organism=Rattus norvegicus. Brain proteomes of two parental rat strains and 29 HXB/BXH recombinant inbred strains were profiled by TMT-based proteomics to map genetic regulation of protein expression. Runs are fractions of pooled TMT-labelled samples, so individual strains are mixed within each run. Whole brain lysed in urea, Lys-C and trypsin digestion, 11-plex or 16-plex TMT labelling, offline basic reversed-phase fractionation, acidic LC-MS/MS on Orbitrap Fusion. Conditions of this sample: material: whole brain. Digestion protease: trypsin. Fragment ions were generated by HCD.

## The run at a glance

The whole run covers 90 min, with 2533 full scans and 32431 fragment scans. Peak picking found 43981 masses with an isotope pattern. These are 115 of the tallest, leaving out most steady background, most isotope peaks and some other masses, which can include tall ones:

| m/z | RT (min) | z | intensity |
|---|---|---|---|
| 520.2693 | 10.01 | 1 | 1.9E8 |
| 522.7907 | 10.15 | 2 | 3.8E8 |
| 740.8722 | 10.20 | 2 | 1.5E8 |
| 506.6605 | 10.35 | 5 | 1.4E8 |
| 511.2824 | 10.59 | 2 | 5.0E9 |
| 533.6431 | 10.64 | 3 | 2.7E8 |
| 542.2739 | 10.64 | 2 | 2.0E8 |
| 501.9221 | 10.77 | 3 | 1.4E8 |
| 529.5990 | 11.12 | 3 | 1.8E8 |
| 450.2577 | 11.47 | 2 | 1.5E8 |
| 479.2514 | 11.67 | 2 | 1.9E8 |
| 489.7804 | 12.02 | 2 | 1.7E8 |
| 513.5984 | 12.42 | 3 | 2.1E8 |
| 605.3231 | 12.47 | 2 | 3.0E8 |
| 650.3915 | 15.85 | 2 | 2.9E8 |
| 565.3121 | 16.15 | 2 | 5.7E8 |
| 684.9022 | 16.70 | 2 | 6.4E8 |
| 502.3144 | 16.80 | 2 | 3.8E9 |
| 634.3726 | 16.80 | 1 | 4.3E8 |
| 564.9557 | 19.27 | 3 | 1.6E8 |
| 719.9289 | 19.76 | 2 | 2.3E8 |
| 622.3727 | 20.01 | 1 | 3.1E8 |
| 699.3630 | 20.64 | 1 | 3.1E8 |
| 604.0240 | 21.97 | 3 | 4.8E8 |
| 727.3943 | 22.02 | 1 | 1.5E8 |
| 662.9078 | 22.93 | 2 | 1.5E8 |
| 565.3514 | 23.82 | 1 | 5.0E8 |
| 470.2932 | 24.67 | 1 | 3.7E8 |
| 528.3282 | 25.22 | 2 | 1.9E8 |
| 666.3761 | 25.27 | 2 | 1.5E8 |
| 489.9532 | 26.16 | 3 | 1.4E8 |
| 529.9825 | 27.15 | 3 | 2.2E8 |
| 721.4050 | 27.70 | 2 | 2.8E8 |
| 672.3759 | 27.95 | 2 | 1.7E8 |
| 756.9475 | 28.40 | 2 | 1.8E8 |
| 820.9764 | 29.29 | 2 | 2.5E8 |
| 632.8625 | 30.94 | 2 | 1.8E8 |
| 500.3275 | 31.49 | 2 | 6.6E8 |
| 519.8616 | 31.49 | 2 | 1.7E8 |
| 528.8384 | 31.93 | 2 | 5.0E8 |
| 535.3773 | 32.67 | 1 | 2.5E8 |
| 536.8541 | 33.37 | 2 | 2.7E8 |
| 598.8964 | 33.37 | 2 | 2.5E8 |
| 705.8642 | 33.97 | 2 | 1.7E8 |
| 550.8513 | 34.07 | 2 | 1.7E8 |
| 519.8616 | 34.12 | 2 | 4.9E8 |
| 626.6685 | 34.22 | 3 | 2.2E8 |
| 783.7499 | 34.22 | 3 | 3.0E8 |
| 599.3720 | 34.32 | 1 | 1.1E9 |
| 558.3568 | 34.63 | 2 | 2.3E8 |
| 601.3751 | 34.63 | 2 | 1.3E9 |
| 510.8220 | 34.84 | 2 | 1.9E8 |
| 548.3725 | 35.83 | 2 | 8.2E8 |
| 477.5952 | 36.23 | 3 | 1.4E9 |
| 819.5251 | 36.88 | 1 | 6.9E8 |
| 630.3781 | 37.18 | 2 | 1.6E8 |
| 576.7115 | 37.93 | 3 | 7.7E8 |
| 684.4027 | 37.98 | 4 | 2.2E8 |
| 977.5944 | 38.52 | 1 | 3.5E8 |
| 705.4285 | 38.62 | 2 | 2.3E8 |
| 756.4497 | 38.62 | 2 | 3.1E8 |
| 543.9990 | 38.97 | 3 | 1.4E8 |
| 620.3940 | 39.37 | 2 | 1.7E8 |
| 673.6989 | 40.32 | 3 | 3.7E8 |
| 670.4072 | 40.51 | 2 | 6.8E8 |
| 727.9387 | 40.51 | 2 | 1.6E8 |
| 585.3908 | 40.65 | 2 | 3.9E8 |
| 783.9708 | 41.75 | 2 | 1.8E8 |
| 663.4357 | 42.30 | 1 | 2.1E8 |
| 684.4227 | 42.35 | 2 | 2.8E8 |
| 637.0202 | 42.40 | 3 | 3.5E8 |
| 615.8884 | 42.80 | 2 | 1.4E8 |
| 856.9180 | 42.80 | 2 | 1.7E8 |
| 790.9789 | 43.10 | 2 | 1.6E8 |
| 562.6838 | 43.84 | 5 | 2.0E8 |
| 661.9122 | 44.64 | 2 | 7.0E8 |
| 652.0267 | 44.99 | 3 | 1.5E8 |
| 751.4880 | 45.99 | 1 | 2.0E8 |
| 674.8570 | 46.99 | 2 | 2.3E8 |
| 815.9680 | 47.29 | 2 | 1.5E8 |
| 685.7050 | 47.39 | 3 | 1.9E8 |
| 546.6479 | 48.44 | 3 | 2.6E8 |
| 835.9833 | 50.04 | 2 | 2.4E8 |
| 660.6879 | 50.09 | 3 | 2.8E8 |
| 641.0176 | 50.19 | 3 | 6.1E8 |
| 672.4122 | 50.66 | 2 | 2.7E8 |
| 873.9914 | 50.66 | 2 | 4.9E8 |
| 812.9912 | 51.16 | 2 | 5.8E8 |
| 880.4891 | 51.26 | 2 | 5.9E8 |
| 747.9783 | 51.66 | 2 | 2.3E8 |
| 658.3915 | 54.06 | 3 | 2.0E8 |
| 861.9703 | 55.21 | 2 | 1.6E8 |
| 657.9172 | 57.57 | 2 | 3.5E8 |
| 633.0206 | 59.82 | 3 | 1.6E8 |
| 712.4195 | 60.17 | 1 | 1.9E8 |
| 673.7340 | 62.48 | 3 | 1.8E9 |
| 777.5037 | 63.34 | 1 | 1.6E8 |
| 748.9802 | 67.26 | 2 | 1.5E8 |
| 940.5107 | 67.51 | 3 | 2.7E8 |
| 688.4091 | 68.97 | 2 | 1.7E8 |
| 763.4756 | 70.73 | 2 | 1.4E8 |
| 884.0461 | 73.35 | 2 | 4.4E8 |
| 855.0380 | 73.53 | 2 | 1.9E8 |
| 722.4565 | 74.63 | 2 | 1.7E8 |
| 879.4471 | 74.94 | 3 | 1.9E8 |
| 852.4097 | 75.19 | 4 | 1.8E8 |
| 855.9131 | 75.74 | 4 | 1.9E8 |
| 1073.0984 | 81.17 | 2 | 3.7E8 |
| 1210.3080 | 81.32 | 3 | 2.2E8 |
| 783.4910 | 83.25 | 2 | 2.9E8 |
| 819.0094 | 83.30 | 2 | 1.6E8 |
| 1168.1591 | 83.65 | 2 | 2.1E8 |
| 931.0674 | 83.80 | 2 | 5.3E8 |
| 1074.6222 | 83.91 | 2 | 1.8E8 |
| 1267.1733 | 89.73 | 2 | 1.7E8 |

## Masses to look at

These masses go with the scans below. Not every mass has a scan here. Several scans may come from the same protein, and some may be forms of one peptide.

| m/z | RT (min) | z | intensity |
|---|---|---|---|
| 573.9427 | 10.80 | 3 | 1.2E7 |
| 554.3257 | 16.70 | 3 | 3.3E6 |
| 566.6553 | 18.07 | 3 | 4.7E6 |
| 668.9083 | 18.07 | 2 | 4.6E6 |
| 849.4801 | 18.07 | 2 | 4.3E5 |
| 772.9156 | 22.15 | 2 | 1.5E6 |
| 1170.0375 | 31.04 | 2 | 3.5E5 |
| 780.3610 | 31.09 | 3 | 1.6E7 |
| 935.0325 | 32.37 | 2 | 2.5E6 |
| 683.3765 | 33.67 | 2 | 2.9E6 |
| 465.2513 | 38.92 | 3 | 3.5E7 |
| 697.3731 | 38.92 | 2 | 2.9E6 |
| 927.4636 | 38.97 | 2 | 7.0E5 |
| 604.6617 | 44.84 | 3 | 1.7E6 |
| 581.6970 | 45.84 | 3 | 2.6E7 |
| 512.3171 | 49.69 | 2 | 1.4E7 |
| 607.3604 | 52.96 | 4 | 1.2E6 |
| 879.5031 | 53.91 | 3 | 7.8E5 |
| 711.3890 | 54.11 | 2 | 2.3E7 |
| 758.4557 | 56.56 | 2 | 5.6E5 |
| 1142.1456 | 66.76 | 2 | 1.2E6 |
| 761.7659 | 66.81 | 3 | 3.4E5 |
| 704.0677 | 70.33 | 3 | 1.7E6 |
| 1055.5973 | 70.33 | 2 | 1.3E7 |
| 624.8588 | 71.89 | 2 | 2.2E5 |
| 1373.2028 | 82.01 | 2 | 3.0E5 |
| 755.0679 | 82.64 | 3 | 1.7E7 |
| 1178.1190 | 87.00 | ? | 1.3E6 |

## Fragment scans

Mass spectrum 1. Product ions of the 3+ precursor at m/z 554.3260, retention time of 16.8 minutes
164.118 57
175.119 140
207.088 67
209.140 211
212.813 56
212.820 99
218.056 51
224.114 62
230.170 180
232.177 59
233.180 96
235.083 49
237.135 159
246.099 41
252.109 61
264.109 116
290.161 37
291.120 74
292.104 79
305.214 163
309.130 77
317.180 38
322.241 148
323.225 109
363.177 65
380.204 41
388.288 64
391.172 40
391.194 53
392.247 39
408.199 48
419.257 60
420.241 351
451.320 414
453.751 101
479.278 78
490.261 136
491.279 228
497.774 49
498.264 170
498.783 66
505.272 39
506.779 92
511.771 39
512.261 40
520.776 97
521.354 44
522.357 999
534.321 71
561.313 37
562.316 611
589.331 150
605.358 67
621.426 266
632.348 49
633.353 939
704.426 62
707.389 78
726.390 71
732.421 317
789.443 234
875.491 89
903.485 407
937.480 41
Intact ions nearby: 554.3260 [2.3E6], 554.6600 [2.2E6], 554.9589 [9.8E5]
Assignment: [+304.2071]-DAAAVGNHVAK[+304.2071], very strong
Source protein: NEDD8-activating enzyme E1 regulatory subunit (Nae1, Q9Z1A5)
Fragment matches:
* 522.357 = y2
* 633.353 = b4
* 562.316 = b3
* 451.320 = y1
* 903.485 = b7
* 420.241 = b1
* 732.421 = b5
* 621.426 = y3
* 789.443 = b6
* 491.279 = b2
* 209.140 = internal HV-CO
* 305.214 = intact tag
* 237.135 = internal HV
* 520.776 = b8++
* 875.491 = a7
* 309.130 = internal GNH
* 534.321 = a3
* 605.358 = a4
* 704.426 = a5
* 224.114 = internal NH-CO
* 252.109 = internal NH
* 408.199 = internal VGNH
* 512.261 = b8-NH3++
* 511.771 = b8-H2O++
* 392.247 = a1

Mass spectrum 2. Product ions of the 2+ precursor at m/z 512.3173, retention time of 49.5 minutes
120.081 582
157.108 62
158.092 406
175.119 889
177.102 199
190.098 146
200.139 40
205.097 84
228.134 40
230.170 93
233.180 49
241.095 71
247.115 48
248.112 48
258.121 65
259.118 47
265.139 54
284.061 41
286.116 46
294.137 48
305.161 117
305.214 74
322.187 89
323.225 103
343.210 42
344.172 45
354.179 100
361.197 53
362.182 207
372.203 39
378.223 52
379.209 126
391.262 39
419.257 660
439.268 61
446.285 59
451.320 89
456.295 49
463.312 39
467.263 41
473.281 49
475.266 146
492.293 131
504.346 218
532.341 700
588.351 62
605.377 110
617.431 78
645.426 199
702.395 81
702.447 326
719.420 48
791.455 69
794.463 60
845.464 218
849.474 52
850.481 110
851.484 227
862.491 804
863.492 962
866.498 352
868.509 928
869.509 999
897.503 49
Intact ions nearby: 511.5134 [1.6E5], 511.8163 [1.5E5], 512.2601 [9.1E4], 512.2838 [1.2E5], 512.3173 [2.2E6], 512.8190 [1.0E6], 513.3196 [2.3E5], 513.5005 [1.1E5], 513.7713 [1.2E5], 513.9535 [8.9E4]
Assignment: [+304.2071]-GVALGFR, weak
Source protein: Large ribosomal subunit protein uL6 (Rpl9-ps20, A0A8I5ZUM9), if the peptide is right
Fragment matches:
* 175.119 = y1
* 532.341 = b3
* 120.081 = imm F
* 158.092 = y1-NH3
* 702.447 = b5
* 504.346 = a3
* 362.182 = y3-NH3
* 645.426 = b4
* 475.266 = y4-NH3
* 492.293 = y4
* 379.209 = y3
* 305.161 = y2-NH3
* 322.187 = y2
* 617.431 = a4
* 305.214 = intact tag
* 157.108 = y1-H2O
* 361.197 = y3-H2O

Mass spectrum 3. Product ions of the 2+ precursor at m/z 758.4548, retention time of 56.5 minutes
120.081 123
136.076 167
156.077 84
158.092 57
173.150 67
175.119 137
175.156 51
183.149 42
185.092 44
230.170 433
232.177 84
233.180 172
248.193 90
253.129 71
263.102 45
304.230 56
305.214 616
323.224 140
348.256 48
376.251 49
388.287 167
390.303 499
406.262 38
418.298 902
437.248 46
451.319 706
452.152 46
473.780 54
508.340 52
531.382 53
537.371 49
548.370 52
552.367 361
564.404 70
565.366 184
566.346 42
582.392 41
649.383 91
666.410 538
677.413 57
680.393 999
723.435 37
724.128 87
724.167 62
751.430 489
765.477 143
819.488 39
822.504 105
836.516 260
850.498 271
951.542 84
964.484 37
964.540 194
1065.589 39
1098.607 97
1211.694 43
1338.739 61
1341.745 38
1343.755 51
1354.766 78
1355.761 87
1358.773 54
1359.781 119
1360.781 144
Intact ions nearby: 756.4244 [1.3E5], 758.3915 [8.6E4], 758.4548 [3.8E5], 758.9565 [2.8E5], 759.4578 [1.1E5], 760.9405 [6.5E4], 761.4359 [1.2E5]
Assignment: [+304.2071]-LFDAVNTK[+304.2071], very strong
Source protein: RNA binding motif protein 26 (Rbm26, D3ZRC3)
Fragment matches:
* 680.393 = b3
* 418.298 = b1
* 451.319 = y1
* 305.214 = intact tag
* 666.410 = y3
* 390.303 = a1
* 751.430 = b4
* 552.367 = y2
* 850.498 = b5
* 836.516 = y5
* 964.540 = b6
* 565.366 = b2
* 765.477 = y4
* 120.081 = imm F
* 822.504 = a5
* 1098.607 = y7
* 649.383 = y3-NH3
* 951.542 = y6
* 537.371 = a2
* 263.102 = internal FD
* 1065.589 = b7
* 819.488 = y5-NH3
* 723.435 = a4

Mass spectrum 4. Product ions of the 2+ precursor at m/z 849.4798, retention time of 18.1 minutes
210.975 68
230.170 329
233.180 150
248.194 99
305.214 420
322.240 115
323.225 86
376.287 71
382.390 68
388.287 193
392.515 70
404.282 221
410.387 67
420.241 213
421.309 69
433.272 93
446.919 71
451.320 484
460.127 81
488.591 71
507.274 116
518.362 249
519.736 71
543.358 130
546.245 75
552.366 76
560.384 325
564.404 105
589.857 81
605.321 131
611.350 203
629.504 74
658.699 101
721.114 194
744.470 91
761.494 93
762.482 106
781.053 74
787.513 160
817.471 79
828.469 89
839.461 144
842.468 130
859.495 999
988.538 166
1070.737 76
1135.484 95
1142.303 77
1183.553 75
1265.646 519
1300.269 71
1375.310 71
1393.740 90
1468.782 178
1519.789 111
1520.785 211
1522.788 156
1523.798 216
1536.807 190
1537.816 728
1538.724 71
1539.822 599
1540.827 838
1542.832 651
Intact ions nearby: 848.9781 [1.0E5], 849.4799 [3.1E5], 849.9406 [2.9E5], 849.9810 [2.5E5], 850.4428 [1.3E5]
Assignment: [+304.2071]-VRPSDEVC[+57.0215]K[+304.2071], very strong
Source protein: Cystathionine beta-synthase (Cbs, P32232)
Fragment matches:
* 859.495 = b5
* 451.320 = y1
* 305.214 = intact tag
* 560.384 = b2
* 404.282 = b1
* 611.350 = y2
* 988.538 = b6
* 839.461 = y4
* 842.468 = b5-NH3
* 543.358 = b2-NH3
* 744.470 = b4
* 376.287 = a1

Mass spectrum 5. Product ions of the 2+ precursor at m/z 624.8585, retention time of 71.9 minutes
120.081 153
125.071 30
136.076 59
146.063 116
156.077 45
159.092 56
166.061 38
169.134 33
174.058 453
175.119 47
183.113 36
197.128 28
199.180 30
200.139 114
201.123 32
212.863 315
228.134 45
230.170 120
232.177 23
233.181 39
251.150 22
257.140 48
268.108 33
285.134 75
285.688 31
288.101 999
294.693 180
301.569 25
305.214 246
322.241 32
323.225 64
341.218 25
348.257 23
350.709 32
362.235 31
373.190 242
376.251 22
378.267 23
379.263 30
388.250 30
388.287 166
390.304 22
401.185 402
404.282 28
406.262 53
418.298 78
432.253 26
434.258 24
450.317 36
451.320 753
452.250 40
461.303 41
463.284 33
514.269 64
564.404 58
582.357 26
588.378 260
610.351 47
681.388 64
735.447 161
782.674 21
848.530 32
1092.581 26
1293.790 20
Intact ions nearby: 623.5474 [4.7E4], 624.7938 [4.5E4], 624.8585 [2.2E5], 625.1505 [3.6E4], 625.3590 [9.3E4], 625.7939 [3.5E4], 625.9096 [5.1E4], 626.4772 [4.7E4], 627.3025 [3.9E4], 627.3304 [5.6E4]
Assignment: [+42.0106]-MNLIFHK[+304.2071], moderate
Source protein: Isoform 6 of Disks large-associated protein 1 (Dlgap1, P97836-8) (or a close relative), if the peptide is right
Fragment matches:
* 288.101 = b2
* 451.320 = y1
* 174.058 = b1
* 401.185 = b3
* 588.378 = y2
* 305.214 = intact tag
* 373.190 = a3
* 735.447 = y3
* 120.081 = imm F
* 146.063 = a1
* 200.139 = internal NL-CO
* 285.134 = internal FH
* 514.269 = b4
* 257.140 = internal FH-CO
* 228.134 = internal NL
* 848.530 = y4
* 341.218 = internal NLI

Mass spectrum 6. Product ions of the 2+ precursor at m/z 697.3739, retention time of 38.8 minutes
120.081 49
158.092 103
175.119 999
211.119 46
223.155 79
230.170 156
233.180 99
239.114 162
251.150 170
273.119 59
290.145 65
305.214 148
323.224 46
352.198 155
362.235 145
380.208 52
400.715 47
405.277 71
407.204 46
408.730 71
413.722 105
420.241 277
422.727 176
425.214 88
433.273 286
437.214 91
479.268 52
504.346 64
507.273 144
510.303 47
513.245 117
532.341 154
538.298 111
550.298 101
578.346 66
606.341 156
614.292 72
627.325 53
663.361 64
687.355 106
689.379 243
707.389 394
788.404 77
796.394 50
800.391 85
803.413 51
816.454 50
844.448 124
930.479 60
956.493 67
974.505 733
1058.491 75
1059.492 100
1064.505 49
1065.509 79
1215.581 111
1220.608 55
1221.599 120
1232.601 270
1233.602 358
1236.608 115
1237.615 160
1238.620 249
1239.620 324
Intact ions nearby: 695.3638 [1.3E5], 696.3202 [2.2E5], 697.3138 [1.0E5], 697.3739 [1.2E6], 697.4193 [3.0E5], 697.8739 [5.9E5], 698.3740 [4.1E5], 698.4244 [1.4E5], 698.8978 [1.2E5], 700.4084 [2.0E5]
Assignment: [+304.2071]-DSVTHLFDR, very strong
Source protein: Vesicle amine transport 1-like (Vat1l, M0R3N4)
Fragment matches:
* 175.119 = y1
* 974.505 = y8
* 707.389 = b4
* 420.241 = b1
* 689.379 = b4-H2O
* 422.727 = b5++
* 251.150 = internal HL
* 239.114 = internal TH
* 606.341 = b3
* 352.198 = internal THL
* 305.214 = intact tag
* 507.273 = b2
* 844.448 = b5
* 513.245 = internal HLFD
* 687.355 = y5
* 413.722 = b5-H2O++
* 158.092 = y1-NH3
* 550.298 = y4
* 437.214 = y3
* 425.214 = internal SVTH
* 223.155 = internal HL-CO
* 788.404 = y6
* 956.493 = y8-H2O
* 578.346 = a3
* 290.145 = y2
* 273.119 = y2-NH3
* 479.268 = b6++
* 816.454 = a5
* 120.081 = imm F
* 211.119 = internal TH-CO

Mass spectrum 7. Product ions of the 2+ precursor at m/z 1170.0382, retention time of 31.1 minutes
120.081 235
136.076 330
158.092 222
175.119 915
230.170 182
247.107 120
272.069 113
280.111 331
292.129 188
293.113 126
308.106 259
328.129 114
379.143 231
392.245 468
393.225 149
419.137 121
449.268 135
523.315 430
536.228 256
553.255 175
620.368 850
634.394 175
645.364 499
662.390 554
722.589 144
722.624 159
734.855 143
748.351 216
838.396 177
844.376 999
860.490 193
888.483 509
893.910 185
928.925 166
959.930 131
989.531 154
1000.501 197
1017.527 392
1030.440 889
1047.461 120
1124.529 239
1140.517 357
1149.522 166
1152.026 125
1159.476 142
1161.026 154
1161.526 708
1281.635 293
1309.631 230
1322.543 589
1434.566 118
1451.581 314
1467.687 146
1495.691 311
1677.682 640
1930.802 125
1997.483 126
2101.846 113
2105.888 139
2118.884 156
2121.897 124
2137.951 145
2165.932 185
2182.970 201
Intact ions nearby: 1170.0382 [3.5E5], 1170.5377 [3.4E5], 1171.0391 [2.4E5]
Assignment: [+304.2071]-SGGRPEEYEGEYQC[+57.0215]FAR, very strong
Source protein: Neurofascin (Nfasc, P97685)
Fragment matches:
* 844.376 = y6
* 175.119 = y1
* 1030.440 = y8
* 1161.526 = precursor-NH3++
* 1677.682 = y13
* 1322.543 = y10
* 662.390 = b4
* 888.483 = b6
* 645.364 = b4-NH3
* 392.245 = b1
* 1017.527 = b7
* 280.111 = internal C[+57.0215]F-CO
* 136.076 = imm Y
* 1451.581 = y11
* 1495.691 = b11
* 1281.635 = a9
* 308.106 = internal C[+57.0215]F
* 536.228 = y4-NH3
* 120.081 = imm F
* 379.143 = internal C[+57.0215]FA
* 1309.631 = b9
* 158.092 = y1-NH3
* 748.351 = b11++
* 1000.501 = b7-NH3
* 860.490 = a6
* 292.129 = internal YQ
* 893.910 = b13++
* 553.255 = y4
* 634.394 = a4
* 1161.026 = precursor-H2O++
* 989.531 = a7
* 393.225 = y3
* 1159.476 = y9
* 449.268 = b2
* 293.113 = internal EY
* 1930.802 = y16-NH3
* 1047.461 = b15++
* 1434.566 = y11-NH3

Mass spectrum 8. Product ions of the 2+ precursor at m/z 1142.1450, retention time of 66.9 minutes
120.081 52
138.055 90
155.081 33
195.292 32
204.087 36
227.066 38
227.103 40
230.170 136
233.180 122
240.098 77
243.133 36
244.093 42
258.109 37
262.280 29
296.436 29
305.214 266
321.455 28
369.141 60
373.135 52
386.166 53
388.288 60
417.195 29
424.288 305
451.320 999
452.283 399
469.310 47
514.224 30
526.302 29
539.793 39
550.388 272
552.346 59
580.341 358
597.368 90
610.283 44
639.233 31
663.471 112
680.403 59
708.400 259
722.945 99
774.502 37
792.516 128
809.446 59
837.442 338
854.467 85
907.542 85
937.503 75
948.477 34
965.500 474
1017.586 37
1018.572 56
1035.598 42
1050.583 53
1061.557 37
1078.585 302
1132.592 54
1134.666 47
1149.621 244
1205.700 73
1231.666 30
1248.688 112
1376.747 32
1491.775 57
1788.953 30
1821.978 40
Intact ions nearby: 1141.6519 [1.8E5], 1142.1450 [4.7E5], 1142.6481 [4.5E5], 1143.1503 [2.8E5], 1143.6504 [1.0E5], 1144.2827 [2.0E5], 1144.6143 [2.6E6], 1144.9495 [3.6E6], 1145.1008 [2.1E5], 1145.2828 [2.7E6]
Assignment: [+304.2071]-FQQEQLAVQDELVK[+304.2071], very strong
Source protein: MICOS complex subunit Mic25 (Chchd6, D4A7N1)
Fragment matches:
* 451.320 = y1
* 965.500 = b5
* 452.283 = b1
* 580.341 = b2
* 837.442 = b4
* 424.288 = a1
* 1078.585 = b6
* 550.388 = y2
* 305.214 = intact tag
* 708.400 = b3
* 1149.621 = b7
* 792.516 = y4
* 663.471 = y3
* 1248.688 = b8
* 907.542 = y5
* 240.098 = internal QE-H2O
* 937.503 = a5
* 1205.700 = y8
* 552.346 = a2
* 680.403 = a3
* 809.446 = a4
* 1491.775 = b10
* 1018.572 = y6-NH3
* 1132.592 = b7-NH3
* 386.166 = internal QQE
* 1050.583 = a6
* 373.135 = internal QDE
* 120.081 = imm F
* 1134.666 = y7
* 1035.598 = y6
* 244.093 = internal QD
* 1017.586 = y6-H2O
* 774.502 = y4-H2O
* 258.109 = internal QE
* 1061.557 = b6-NH3
* 243.133 = internal EL
* 948.477 = b5-NH3
* 1376.747 = b9
* 514.224 = internal QQEQ
* 1231.666 = b8-NH3

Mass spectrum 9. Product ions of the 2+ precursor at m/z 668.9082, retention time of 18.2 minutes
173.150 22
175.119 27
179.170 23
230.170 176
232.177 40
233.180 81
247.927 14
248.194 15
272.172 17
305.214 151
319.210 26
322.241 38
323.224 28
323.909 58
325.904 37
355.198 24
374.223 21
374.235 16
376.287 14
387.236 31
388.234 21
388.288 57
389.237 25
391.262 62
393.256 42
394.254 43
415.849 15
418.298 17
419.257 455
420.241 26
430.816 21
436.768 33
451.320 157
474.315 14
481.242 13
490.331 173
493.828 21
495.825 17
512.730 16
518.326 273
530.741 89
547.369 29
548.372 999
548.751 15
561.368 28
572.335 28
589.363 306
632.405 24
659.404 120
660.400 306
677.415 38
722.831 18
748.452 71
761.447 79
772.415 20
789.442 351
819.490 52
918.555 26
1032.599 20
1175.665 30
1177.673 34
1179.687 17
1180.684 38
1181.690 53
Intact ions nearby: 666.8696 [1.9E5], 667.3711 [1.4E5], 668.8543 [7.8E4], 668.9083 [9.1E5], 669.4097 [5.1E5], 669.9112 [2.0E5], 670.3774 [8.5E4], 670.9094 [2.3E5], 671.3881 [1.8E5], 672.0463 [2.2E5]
Assignment: [+304.2071]-NVAAEPK[+304.2071], very strong
Source protein: BAG family molecular chaperone regulator 3 (Bag3, A6IA08)
Fragment matches:
* 548.372 = y2
* 419.257 = b1
* 789.442 = b5
* 660.400 = b4
* 589.363 = b3
* 518.326 = b2
* 490.331 = a2
* 451.320 = y1
* 305.214 = intact tag
* 659.404 = y3-H2O
* 761.447 = a5
* 748.452 = y4
* 391.262 = a1
* 819.490 = y5
* 677.415 = y3
* 572.335 = b3-NH3
* 561.368 = a3
* 918.555 = y6
* 632.405 = a4
* 772.415 = b5-NH3

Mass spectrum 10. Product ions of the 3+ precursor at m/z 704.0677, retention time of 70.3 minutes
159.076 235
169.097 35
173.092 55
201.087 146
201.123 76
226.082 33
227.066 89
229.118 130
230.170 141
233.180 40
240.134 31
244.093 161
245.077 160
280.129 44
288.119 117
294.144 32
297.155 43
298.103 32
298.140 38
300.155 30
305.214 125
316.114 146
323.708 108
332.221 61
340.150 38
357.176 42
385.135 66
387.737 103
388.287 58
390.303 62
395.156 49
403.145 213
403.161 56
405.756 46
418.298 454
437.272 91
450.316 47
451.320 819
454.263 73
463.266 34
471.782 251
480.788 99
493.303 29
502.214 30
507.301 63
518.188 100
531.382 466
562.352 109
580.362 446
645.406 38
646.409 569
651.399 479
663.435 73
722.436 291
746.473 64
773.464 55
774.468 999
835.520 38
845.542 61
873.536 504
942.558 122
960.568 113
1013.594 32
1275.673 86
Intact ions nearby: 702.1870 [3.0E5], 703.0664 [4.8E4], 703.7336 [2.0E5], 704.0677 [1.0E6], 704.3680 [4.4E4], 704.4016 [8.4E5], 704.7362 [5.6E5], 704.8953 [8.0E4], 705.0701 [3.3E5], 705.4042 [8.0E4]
Assignment: [+304.2071]-LLDQVSAEDLAAEK[+304.2071], very strong
Source protein: Biliverdin reductase A (Blvra, P46844)
Fragment matches:
* 774.468 = b4
* 451.320 = y1
* 646.409 = b3
* 873.536 = b5
* 651.399 = y3
* 531.382 = b2
* 418.298 = b1
* 580.362 = y2
* 722.436 = y4
* 159.076 = internal SA
* 403.145 = internal SAED
* 244.093 = internal DQ
* 245.077 = internal ED
* 201.087 = internal AE
* 316.114 = internal AED
* 229.118 = internal LD
* 305.214 = intact tag
* 942.558 = b6-H2O
* 288.119 = internal SAE
* 960.568 = b6
* 562.352 = y2-H2O
* 227.066 = internal ED-H2O
* 1275.673 = b9
* 201.123 = internal LD-CO
* 746.473 = a4
* 390.303 = a1
* 845.542 = a5
* 173.092 = internal AE-CO
* 357.176 = internal LDQ
* 835.520 = y5
* 1013.594 = b7-H2O
* 298.103 = internal AED-H2O
* 300.155 = internal DLA

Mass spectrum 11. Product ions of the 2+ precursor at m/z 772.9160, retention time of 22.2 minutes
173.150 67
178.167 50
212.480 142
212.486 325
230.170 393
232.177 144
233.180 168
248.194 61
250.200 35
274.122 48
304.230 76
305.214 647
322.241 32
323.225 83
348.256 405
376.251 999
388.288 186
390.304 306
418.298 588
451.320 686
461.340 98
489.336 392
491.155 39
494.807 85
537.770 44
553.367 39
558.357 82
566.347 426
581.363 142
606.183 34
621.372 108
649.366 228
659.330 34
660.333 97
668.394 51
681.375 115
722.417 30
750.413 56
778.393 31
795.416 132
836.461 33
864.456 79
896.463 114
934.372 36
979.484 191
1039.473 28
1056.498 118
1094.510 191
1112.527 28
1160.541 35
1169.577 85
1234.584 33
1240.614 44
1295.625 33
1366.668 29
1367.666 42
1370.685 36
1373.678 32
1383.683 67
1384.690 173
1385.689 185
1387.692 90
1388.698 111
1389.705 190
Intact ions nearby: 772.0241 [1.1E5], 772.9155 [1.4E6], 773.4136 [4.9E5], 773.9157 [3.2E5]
Assignment: [+304.2071]-ALC[+57.0215]TNDDK[+304.2071], very strong
Source protein: Rho GTPase-activating protein 35 (Arhgap35, P81128)
Fragment matches:
* 376.251 = b1
* 451.320 = y1
* 305.214 = intact tag
* 566.347 = y2
* 348.256 = a1
* 489.336 = b2
* 649.366 = b3
* 979.484 = b6
* 1094.510 = b7
* 795.416 = y4
* 1056.498 = y6
* 681.375 = y3
* 896.463 = y5
* 621.372 = a3
* 461.340 = a2
* 1169.577 = y7
* 864.456 = b5
* 750.413 = b4
* 274.122 = internal LC[+57.0215]
* 491.155 = internal C[+57.0215]TND
* 836.461 = a5
* 778.393 = y4-NH3
* 722.417 = a4
* 1039.473 = y6-NH3

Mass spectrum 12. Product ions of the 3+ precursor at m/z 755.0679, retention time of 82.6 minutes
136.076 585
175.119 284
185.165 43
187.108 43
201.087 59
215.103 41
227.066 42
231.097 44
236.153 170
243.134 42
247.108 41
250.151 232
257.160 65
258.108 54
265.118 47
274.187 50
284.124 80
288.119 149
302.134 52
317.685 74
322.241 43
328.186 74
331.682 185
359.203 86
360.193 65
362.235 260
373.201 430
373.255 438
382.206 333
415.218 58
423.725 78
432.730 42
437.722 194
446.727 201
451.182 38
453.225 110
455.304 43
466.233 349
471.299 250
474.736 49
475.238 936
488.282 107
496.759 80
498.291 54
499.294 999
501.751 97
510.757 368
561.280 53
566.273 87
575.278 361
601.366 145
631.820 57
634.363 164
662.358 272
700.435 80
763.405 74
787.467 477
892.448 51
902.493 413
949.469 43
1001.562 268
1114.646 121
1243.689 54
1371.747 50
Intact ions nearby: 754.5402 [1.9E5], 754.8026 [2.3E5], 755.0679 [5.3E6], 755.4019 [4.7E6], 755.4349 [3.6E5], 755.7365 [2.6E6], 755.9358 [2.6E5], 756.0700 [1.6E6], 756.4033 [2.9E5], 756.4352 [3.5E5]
Assignment: [+304.2071]-GHYTEGAELVDSVLDVVR, very strong
Source protein: Tubulin beta-3 chain (Tubb3, Q4QRB4) (or a close relative)
Fragment matches:
* 499.294 = b2
* 475.238 = b6++
* 136.076 = imm Y
* 787.467 = y7
* 373.255 = y3
* 373.201 = b4-H2O++
* 902.493 = y8
* 510.757 = b7++
* 575.278 = b8++
* 466.233 = b6-H2O++
* 382.206 = b4++
* 175.119 = y1
* 662.358 = b3
* 1001.562 = y9
* 362.235 = b1
* 471.299 = a2
* 250.151 = b2++
* 446.727 = b5++
* 437.722 = b5-H2O++
* 331.682 = b3++
* 634.363 = a3
* 288.119 = internal TEG
* 601.366 = y5
* 1114.646 = y10
* 488.282 = y4
* 501.751 = b7-H2O++
* 566.273 = b8-H2O++
* 700.435 = y6
* 284.124 = internal VDS-H2O
* 328.186 = internal LVD
* 763.405 = b4
* 257.160 = y2-NH3
* 201.087 = internal AE
* 415.218 = internal LVDS
* 631.820 = b9++
* 1243.689 = y11
* 258.108 = internal EGA
* 302.134 = internal VDS
* 892.448 = b5
* 274.187 = y2
* 1371.747 = y13
* 265.118 = internal YT
* 231.097 = internal TE
* 949.469 = b6
* 187.108 = internal SV
* 243.134 = internal EL
* 247.108 = internal YT-H2O
* 215.103 = internal VD
* 451.182 = internal YTEG

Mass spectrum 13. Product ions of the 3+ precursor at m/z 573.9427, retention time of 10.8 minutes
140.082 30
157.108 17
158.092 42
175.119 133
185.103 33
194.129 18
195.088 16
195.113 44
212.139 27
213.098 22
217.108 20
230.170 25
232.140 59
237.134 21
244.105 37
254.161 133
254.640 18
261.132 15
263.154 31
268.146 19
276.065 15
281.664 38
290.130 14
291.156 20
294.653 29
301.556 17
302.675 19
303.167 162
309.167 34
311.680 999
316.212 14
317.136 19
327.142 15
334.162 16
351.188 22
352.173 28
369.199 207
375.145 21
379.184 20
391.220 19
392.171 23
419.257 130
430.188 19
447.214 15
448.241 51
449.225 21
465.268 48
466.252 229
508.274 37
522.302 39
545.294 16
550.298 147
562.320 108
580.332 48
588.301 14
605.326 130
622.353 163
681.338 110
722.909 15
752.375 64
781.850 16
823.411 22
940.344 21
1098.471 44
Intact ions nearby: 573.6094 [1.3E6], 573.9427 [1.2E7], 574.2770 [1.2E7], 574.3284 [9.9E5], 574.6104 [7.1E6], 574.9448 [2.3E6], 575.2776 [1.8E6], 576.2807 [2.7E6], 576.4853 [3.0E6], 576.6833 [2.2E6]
Assignment: [+304.2071]-NMMAAC[+57.0215]DPRHGR, very strong
Source protein: Tubulin beta-3 chain (Tubb3, Q4QRB4) (or a close relative)
Fragment matches:
* 311.680 = y5++
* 369.199 = y3
* 622.353 = y5
* 303.167 = y5-NH3++
* 550.298 = b2
* 175.119 = y1
* 254.161 = internal PR
* 419.257 = b1
* 605.326 = y5-NH3
* 681.338 = b3
* 752.375 = b4
* 232.140 = y2
* 448.241 = internal PRHG
* 1098.471 = b7
* 158.092 = y1-NH3
* 522.302 = a2
* 508.274 = y4-NH3
* 185.103 = y3++
* 263.154 = y4++
* 352.173 = y3-NH3
* 823.411 = b5
* 351.188 = y3-H2O
* 391.220 = internal PRH
* 254.640 = y4-NH3++
* 157.108 = y1-H2O
* 195.088 = internal HG
* 276.065 = internal C[+57.0215]D

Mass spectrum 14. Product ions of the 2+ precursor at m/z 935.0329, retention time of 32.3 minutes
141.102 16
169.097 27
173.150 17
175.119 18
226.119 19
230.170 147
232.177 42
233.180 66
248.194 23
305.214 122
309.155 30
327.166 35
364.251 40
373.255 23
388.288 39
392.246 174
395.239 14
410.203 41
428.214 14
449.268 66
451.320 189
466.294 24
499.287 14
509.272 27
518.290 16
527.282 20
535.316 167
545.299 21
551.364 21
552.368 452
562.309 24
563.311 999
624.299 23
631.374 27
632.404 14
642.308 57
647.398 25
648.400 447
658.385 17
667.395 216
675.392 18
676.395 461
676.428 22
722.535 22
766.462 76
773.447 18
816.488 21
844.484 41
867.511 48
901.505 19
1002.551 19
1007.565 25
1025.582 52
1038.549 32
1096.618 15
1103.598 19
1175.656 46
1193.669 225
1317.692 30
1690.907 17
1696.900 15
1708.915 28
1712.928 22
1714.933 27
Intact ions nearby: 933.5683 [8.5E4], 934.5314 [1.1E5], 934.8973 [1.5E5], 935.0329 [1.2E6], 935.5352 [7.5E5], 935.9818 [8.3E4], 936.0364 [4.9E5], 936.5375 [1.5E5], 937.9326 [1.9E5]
Assignment: [+304.2071]-SGNIPAGTTVDTK[+304.2071], very strong
Source protein: Protein argonaute-2 (Ago2, Q9QZ81)
Fragment matches:
* 563.311 = b3
* 676.395 = b4
* 552.368 = y2
* 648.400 = a4
* 1193.669 = y9
* 667.395 = y3
* 451.320 = y1
* 392.246 = b1
* 535.316 = a3
* 305.214 = intact tag
* 766.462 = y4
* 449.268 = b2
* 1025.582 = y7
* 867.511 = y5
* 1175.656 = y9-H2O
* 844.484 = b6
* 364.251 = a1
* 327.166 = internal PAGT
* 1317.692 = b11
* 169.097 = internal PA
* 1007.565 = y7-H2O
* 816.488 = a6
* 545.299 = b3-H2O
* 527.282 = internal PAGTTV
* 1103.598 = b9
* 1002.551 = b8
* 901.505 = b7
* 226.119 = internal PAG
* 773.447 = b5
* 658.385 = b4-H2O
* 141.102 = internal PA-CO
* 1096.618 = y8
* 428.214 = internal PAGTT

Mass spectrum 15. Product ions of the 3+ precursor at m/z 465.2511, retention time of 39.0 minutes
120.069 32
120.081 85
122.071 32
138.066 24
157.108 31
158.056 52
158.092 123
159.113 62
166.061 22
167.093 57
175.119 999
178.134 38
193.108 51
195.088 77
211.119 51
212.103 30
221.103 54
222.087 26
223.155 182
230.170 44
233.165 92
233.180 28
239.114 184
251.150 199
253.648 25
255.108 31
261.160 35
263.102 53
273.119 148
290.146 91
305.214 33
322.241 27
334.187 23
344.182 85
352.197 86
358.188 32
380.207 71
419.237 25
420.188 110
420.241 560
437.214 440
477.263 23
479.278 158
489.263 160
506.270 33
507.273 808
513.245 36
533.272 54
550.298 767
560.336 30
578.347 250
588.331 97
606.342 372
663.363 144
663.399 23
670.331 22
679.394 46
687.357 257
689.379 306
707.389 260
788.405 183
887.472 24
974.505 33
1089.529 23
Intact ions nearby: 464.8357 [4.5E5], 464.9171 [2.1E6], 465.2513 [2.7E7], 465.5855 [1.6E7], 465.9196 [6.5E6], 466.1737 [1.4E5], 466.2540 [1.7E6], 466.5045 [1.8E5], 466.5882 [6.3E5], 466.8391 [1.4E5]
Same neutral mass as scan 6, at another charge and at about the same time. The peaks in common include that scan's b4, y1, y2, y3, y4, y5, y6 and y8.
Assignment: [+304.2071]-DSVTHLFDR, very strong
Source protein: Vesicle amine transport 1-like (Vat1l, M0R3N4)
Fragment matches:
* 175.119 = y1
* 507.273 = b2
* 550.298 = y4
* 420.241 = b1
* 437.214 = y3
* 606.342 = b3
* 689.379 = b4-H2O
* 707.389 = b4
* 687.357 = y5
* 578.347 = a3
* 251.150 = internal HL
* 239.114 = internal TH
* 788.405 = y6
* 223.155 = internal HL-CO
* 489.263 = b2-H2O
* 273.119 = y2-NH3
* 158.092 = y1-NH3
* 420.188 = y3-NH3
* 588.331 = b3-H2O
* 233.165 = internal LF-CO
* 290.146 = y2
* 352.197 = internal THL
* 120.081 = imm F
* 344.182 = y5++
* 533.272 = y4-NH3
* 221.103 = internal TH-H2O
* 263.102 = internal FD
* 211.119 = internal TH-CO
* 679.394 = a4
* 513.245 = internal HLFD
* 261.160 = internal LF
* 974.505 = y8
* 305.214 = intact tag
* 157.108 = y1-H2O
* 887.472 = y7
* 334.187 = internal THL-H2O
* 670.331 = y5-NH3

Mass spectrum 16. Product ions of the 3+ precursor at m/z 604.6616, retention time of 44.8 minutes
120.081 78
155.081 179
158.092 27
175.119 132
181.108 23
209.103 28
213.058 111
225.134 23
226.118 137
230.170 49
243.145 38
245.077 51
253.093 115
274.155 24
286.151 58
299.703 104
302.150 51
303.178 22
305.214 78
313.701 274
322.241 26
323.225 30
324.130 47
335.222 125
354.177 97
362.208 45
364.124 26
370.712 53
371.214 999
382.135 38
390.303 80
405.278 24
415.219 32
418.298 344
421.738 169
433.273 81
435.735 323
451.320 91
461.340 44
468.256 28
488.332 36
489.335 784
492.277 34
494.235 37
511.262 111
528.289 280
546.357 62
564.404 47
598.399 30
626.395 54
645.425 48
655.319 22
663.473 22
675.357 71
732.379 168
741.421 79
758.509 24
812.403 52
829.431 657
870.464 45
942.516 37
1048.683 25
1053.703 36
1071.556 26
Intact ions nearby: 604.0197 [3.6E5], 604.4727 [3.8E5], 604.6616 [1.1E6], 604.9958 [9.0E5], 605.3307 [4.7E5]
Assignment: [+304.2071]-LAHDELPGFPQQR, very strong
Source protein: Spectrin alpha chain, erythrocytic 1 (Spta1, D4A678)
Fragment matches:
* 371.214 = b4++
* 489.335 = b2
* 829.431 = y7
* 418.298 = b1
* 435.735 = b5++
* 528.289 = y4
* 313.701 = b3++
* 155.081 = internal PG
* 732.379 = y6
* 226.118 = internal PQ
* 175.119 = y1
* 253.093 = internal HD
* 511.262 = y4-NH3
* 354.177 = internal PQQ
* 390.303 = a1
* 741.421 = b4
* 120.081 = imm F
* 305.214 = intact tag
* 675.357 = y5
* 286.151 = y2-NH3
* 626.395 = b3
* 812.403 = y7-NH3
* 302.150 = internal PGF
* 245.077 = internal DE
* 324.130 = internal AHD
* 870.464 = b5
* 362.208 = b4-H2O++
* 461.340 = a2
* 382.135 = internal HDE
* 942.516 = y8
* 492.277 = b6++
* 415.219 = y7++
* 598.399 = a3
* 209.103 = internal AH
* 158.092 = y1-NH3
* 364.124 = internal HDE-H2O
* 1071.556 = y9
* 181.108 = internal AH-CO
* 303.178 = y2
* 655.319 = internal PGFPQQ

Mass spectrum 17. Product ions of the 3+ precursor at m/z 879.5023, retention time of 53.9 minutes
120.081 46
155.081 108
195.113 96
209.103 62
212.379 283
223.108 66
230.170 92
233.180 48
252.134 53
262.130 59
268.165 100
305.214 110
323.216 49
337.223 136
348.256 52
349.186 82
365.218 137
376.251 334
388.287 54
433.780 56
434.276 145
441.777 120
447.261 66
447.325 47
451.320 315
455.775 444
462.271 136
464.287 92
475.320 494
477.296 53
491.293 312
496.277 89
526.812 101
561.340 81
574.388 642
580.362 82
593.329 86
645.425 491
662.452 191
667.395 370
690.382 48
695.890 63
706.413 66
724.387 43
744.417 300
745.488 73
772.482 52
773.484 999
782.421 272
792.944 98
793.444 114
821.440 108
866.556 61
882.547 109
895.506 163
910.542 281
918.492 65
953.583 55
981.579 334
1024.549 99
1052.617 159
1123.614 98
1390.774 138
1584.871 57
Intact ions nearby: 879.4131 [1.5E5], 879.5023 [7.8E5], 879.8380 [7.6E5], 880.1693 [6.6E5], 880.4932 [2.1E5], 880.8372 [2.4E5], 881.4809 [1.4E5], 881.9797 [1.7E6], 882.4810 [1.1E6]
Assignment: [+304.2071]-AVVAQHAAPPPGIVEIDSEK[+304.2071], very strong
Source protein: AT-rich interactive domain-containing protein 2 (Arid2, D3ZJU0)
Fragment matches:
* 773.484 = b5
* 574.388 = b3
* 475.320 = b2
* 645.425 = b4
* 455.775 = b6++
* 667.395 = y3
* 376.251 = b1
* 981.579 = b7
* 451.320 = y1
* 491.293 = b7++
* 744.417 = y11++
* 910.542 = b6
* 782.421 = y4
* 895.506 = y5
* 1052.617 = b8
* 1390.774 = y10
* 365.218 = internal PPGI
* 462.271 = internal PPPGI
* 793.444 = y12++ M+1
* 305.214 = intact tag
* 882.547 = a6
* 155.081 = internal PG
* 526.812 = b8++
* 268.165 = internal PGI
* 1024.549 = y6
* 792.944 = y12++
* 1123.614 = y7
* 195.113 = internal PP
* 464.287 = internal PPGIV
* 496.277 = internal PGIVE
* 593.329 = internal PPGIVE
* 580.362 = y2
* 349.186 = internal PPPG
* 561.340 = internal PPPGIV
* 745.488 = a5
* 447.261 = b6-NH3++
* 695.890 = y10++
* 209.103 = internal HA
* 1584.871 = y12
* 953.583 = a7
* 252.134 = internal PPG
* 348.256 = a1
* 447.325 = a2

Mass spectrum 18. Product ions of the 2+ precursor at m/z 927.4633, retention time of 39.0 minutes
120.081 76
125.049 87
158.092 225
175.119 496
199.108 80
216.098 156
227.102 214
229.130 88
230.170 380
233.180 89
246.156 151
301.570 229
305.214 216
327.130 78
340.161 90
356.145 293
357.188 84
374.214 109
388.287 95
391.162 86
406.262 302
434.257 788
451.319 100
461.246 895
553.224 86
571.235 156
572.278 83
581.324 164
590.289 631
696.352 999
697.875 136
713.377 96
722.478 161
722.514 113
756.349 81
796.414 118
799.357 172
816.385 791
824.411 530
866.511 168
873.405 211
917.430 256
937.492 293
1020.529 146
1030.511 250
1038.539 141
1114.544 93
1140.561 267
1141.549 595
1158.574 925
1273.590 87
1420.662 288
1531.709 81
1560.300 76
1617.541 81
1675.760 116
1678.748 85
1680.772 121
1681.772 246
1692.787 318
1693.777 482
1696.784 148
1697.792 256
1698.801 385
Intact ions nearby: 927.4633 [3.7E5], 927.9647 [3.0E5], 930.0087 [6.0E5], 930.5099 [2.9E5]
Assignment: [+304.2071]-EFDQLTPEESQAR, very strong
Source protein: Reticulocalbin-3 (Rcn3, I6L9G5)
Fragment matches:
* 696.352 = b3
* 1158.574 = y10
* 461.246 = y4
* 816.385 = y7
* 434.257 = b1
* 590.289 = y5
* 1141.549 = y10-NH3
* 824.411 = b4
* 175.119 = y1
* 406.262 = a1
* 356.145 = internal PEE
* 937.492 = b5
* 1420.662 = y12
* 1140.561 = y10-H2O
* 917.430 = y8
* 1030.511 = y9
* 158.092 = y1-NH3
* 305.214 = intact tag
* 227.102 = internal PE
* 799.357 = y7-NH3
* 581.324 = b2
* 571.235 = internal PEESQ
* 216.098 = internal SQ
* 246.156 = y2
* 1020.529 = b6-H2O
* 1038.539 = b6
* 796.414 = a4
* 374.214 = y3
* 229.130 = y2-NH3
* 1273.590 = y11
* 391.162 = internal FDQ
* 357.188 = y3-NH3
* 572.278 = y5-H2O
* 199.108 = internal TP
* 120.081 = imm F

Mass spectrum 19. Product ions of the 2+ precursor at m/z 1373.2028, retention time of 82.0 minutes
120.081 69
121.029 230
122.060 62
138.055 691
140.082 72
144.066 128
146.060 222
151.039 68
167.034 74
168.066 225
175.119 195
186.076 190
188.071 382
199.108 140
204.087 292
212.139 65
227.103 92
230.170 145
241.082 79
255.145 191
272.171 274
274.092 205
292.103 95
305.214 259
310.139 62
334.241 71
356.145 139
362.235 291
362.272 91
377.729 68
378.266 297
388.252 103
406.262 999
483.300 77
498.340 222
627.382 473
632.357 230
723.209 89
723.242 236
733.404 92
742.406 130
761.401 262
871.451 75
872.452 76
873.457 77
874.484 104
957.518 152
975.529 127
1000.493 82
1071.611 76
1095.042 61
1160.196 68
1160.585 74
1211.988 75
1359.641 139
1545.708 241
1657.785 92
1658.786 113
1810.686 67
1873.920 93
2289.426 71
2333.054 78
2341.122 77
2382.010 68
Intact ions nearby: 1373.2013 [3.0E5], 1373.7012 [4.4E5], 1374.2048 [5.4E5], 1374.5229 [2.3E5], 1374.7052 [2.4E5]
Assignment: [+304.2071]-TPEELTILGETQEEEDEILPR, very strong
Source protein: Chloride channel protein (Clcn6, A6IU39)
Fragment matches:
* 406.262 = b1
* 627.382 = y5
* 378.266 = a1
* 272.171 = y2
* 761.401 = b4
* 305.214 = intact tag
* 632.357 = b3
* 498.340 = y4
* 175.119 = y1
* 255.145 = y2-NH3
* 957.518 = b6-H2O
* 356.145 = internal PEE
* 742.406 = y6
* 975.529 = b6
* 1658.786 = y14 M+1
* 874.484 = b5
* 1657.785 = y14
* 733.404 = a4
* 1000.493 = y8
* 873.457 = y7 M+2
* 872.452 = y7 M+1
* 871.451 = y7

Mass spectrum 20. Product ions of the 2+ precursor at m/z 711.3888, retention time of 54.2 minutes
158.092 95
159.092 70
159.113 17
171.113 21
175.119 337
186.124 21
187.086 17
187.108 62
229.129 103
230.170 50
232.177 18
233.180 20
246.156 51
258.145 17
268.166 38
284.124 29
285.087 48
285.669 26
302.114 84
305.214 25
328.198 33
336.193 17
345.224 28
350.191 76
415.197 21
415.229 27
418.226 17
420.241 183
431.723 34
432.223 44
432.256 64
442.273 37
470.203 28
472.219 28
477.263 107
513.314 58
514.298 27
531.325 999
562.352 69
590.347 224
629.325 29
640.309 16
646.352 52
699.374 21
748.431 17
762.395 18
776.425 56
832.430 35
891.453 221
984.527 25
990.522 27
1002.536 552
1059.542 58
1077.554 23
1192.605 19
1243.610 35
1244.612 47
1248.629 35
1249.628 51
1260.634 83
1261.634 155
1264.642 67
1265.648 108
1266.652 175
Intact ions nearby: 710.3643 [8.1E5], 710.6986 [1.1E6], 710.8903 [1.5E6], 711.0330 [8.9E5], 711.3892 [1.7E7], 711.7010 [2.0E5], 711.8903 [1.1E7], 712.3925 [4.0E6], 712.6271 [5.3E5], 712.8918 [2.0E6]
Assignment: [+304.2071]-DGIWDVSVAR, very strong
Source protein: WD repeat-containing protein 37 (Wdr37, A0ABK0LE87)
Fragment matches:
* 531.325 = y5
* 1002.536 = y9
* 175.119 = y1
* 590.347 = b3
* 891.453 = b5
* 420.241 = b1
* 477.263 = b2
* 229.129 = y2-NH3
* 158.092 = y1-NH3
* 302.114 = internal WD
* 159.092 = imm W
* 562.352 = a3
* 432.256 = y4
* 187.108 = internal VS
* 513.314 = y5-H2O
* 1059.542 = b7-H2O
* 776.425 = b4
* 646.352 = y6
* 246.156 = y2
* 832.430 = y7
* 328.198 = y3-NH3
* 629.325 = y6-NH3
* 472.219 = internal GIWD
* 345.224 = y3
* 514.298 = y5-NH3
* 415.229 = y4-NH3
* 990.522 = b6
* 984.527 = y9-H2O
* 305.214 = intact tag
* 1077.554 = b7
* 171.113 = internal GI
* 415.197 = internal IWD
* 159.113 = internal VS-CO
* 258.145 = internal SVA
* 748.431 = a4

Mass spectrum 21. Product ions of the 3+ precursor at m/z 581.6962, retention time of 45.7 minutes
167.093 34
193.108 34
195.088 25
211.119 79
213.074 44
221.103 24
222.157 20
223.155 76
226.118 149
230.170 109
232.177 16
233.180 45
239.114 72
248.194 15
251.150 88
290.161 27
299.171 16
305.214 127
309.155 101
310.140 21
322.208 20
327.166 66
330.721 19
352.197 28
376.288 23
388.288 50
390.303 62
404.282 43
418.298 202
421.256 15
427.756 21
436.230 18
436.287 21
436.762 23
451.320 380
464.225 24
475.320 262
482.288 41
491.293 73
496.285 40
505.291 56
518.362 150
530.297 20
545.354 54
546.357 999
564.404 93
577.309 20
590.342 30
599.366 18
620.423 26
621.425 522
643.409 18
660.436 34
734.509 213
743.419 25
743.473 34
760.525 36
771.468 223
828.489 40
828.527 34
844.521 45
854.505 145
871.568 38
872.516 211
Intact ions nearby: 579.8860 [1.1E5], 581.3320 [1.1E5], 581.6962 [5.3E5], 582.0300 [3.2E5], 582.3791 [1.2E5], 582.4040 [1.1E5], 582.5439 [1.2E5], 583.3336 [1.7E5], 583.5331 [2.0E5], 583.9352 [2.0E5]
Assignment: [+304.2071]-LGAPQTHLGLK[+304.2071], very strong
Source protein: EF-hand domain-containing protein D2 (Efhd2, Q4FZY0)
Fragment matches:
* 546.357 = b3
* 621.425 = y3
* 451.320 = y1
* 475.320 = b2
* 771.468 = b5
* 734.509 = y4
* 872.516 = b6
* 418.298 = b1
* 518.362 = a3
* 226.118 = internal PQ
* 854.505 = b6-H2O
* 305.214 = intact tag
* 309.155 = internal PQT-H2O
* 564.404 = y2
* 251.150 = internal HL
* 211.119 = internal TH-CO
* 223.155 = internal HL-CO
* 239.114 = internal TH
* 327.166 = internal PQT
* 390.303 = a1
* 505.291 = b7++
* 844.521 = a6
* 496.285 = b7-H2O++
* 871.568 = y5
* 743.473 = a5
* 590.342 = b9++
* 352.197 = internal THL
* 221.103 = internal TH-H2O
* 464.225 = internal PQTH
* 436.287 = y5++
* 577.309 = internal PQTHL
* 643.409 = b4
* 599.366 = y8++
* 421.256 = internal HLGL

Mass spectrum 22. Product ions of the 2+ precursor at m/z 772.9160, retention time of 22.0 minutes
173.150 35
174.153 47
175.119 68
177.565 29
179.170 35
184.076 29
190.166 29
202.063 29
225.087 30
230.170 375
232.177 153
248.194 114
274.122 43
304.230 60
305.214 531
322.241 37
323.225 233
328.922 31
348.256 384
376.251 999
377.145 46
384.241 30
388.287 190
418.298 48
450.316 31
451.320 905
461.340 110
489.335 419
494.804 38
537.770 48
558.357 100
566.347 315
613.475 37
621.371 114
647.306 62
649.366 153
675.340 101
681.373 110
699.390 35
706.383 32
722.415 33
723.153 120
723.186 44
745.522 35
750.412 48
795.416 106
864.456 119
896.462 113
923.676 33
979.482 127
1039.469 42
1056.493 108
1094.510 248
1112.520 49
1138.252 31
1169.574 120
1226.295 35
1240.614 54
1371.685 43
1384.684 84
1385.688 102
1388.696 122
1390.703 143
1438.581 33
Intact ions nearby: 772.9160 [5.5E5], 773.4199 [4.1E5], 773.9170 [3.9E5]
Same precursor as scan 11 and at about the same time. Recurring here: scan 11's b7, y1, y2, y3, y4, y5, y6 and y7.
Assignment: [+304.2071]-ALC[+57.0215]TNDDK[+304.2071], very strong
Source protein: Rho GTPase-activating protein 35 (Arhgap35, P81128)
Fragment matches:
* 376.251 = b1
* 451.320 = y1
* 305.214 = intact tag
* 489.335 = b2
* 348.256 = a1
* 566.347 = y2
* 1094.510 = b7
* 649.366 = b3
* 979.482 = b6
* 1169.574 = y7
* 864.456 = b5
* 621.371 = a3
* 896.462 = y5
* 681.373 = y3
* 461.340 = a2
* 1056.493 = y6
* 795.416 = y4
* 750.412 = b4
* 274.122 = internal LC[+57.0215]
* 1039.469 = y6-NH3
* 722.415 = a4

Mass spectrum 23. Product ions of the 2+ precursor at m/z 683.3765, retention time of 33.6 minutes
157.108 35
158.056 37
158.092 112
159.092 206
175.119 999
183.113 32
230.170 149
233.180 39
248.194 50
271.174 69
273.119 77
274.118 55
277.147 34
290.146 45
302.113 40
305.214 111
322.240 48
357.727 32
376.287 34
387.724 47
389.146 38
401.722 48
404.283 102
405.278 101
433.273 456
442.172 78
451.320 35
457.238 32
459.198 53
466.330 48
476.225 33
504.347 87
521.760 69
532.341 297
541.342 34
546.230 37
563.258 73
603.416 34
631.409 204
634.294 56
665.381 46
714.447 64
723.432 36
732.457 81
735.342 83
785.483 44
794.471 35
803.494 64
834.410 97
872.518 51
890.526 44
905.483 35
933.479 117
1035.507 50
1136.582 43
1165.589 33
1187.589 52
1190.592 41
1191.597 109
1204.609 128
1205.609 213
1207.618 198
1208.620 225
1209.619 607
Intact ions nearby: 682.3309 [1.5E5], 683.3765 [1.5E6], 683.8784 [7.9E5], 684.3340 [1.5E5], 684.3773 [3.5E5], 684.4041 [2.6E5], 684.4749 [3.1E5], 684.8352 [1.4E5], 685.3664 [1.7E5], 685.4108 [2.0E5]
Assignment: [+304.2071]-QVVTASWDR, very strong
Source protein: WD repeat-containing protein 37 (Wdr37, A0ABK0LE87)
Fragment matches:
* 175.119 = y1
* 433.273 = b1
* 532.341 = b2
* 159.092 = imm W
* 631.409 = b3
* 933.479 = y8
* 158.092 = y1-NH3
* 305.214 = intact tag
* 405.278 = a1
* 834.410 = y7
* 504.347 = a2
* 735.342 = y6
* 732.457 = b4
* 273.119 = y2-NH3
* 563.258 = y4
* 714.447 = b4-H2O
* 803.494 = b5
* 634.294 = y5
* 274.118 = internal SW
* 459.198 = y3-NH3
* 872.518 = b6-H2O
* 290.146 = y2
* 890.526 = b6
* 785.483 = b5-H2O
* 302.113 = internal WD
* 389.146 = internal SWD
* 546.230 = y4-NH3
* 157.108 = y1-H2O
* 603.416 = a3
* 476.225 = y3

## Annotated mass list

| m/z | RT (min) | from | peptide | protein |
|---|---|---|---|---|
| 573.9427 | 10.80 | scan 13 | [+304.2071]-NMMAAC[+57.0215]DPRHGR | Tubb3 (or a close relative) |
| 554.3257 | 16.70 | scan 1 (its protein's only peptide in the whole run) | [+304.2071]-DAAAVGNHVAK[+304.2071] | Nae1 (rests on one peptide) |
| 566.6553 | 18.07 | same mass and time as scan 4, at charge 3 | [+304.2071]-VRPSDEVC[+57.0215]K[+304.2071] | Cbs |
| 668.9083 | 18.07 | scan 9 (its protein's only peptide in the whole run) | [+304.2071]-NVAAEPK[+304.2071] | Bag3 (rests on one peptide) |
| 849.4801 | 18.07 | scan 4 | [+304.2071]-VRPSDEVC[+57.0215]K[+304.2071] | Cbs |
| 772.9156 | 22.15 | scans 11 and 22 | [+304.2071]-ALC[+57.0215]TNDDK[+304.2071] | Arhgap35 |
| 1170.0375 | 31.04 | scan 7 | [+304.2071]-SGGRPEEYEGEYQC[+57.0215]FAR | Nfasc |
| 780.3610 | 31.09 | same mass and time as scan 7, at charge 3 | [+304.2071]-SGGRPEEYEGEYQC[+57.0215]FAR | Nfasc |
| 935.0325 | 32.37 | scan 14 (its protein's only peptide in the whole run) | [+304.2071]-SGNIPAGTTVDTK[+304.2071] | Ago2 (rests on one peptide) |
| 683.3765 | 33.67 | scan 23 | [+304.2071]-QVVTASWDR | Wdr37 |
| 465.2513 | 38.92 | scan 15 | [+304.2071]-DSVTHLFDR | Vat1l |
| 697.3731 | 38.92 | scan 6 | [+304.2071]-DSVTHLFDR | Vat1l |
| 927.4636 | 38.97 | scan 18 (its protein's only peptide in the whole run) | [+304.2071]-EFDQLTPEESQAR | Rcn3 (rests on one peptide) |
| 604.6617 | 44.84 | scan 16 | [+304.2071]-LAHDELPGFPQQR | Spta1 |
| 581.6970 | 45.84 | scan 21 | [+304.2071]-LGAPQTHLGLK[+304.2071] | Efhd2 |
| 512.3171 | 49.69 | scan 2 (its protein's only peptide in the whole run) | [+304.2071]-GVALGFR (only a guess) | Rpl9-ps20, if the peptide is right (rests on one peptide) |
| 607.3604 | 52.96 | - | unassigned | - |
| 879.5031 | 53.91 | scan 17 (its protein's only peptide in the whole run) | [+304.2071]-AVVAQHAAPPPGIVEIDSEK[+304.2071] | Arid2 (rests on one peptide) |
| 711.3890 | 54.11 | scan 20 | [+304.2071]-DGIWDVSVAR | Wdr37 |
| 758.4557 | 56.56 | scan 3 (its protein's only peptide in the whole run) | [+304.2071]-LFDAVNTK[+304.2071] | Rbm26 (rests on one peptide) |
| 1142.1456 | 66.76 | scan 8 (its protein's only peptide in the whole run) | [+304.2071]-FQQEQLAVQDELVK[+304.2071] | Chchd6 (rests on one peptide) |
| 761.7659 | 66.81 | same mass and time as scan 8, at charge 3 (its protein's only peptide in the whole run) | [+304.2071]-FQQEQLAVQDELVK[+304.2071] | Chchd6 (rests on one peptide) |
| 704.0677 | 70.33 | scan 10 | [+304.2071]-LLDQVSAEDLAAEK[+304.2071] | Blvra |
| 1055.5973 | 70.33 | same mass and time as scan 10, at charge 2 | [+304.2071]-LLDQVSAEDLAAEK[+304.2071] | Blvra |
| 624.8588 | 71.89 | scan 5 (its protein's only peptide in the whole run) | [+42.0106]-MNLIFHK[+304.2071] (uncertain) | Dlgap1 (or a close relative), if the peptide is right (rests on one peptide) |
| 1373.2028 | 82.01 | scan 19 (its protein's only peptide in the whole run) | [+304.2071]-TPEELTILGETQEEEDEILPR | Clcn6 (rests on one peptide) |
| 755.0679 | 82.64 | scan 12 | [+304.2071]-GHYTEGAELVDSVLDVVR | Tubb3 (or a close relative) |
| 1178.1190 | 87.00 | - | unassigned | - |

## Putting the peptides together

- Scans 12 and 13: 2 peptides of Tubulin beta-3 chain (Tubb3, Q4QRB4). These scans cover residues 104-121 and 298-309 of its 450 residues. Each could also come from a close relative.
- Scans 20 and 23: 2 peptides of WD repeat-containing protein 37 (Wdr37, A0ABK0LE87). These scans cover residues 157-166 and 297-305 of its 496 residues.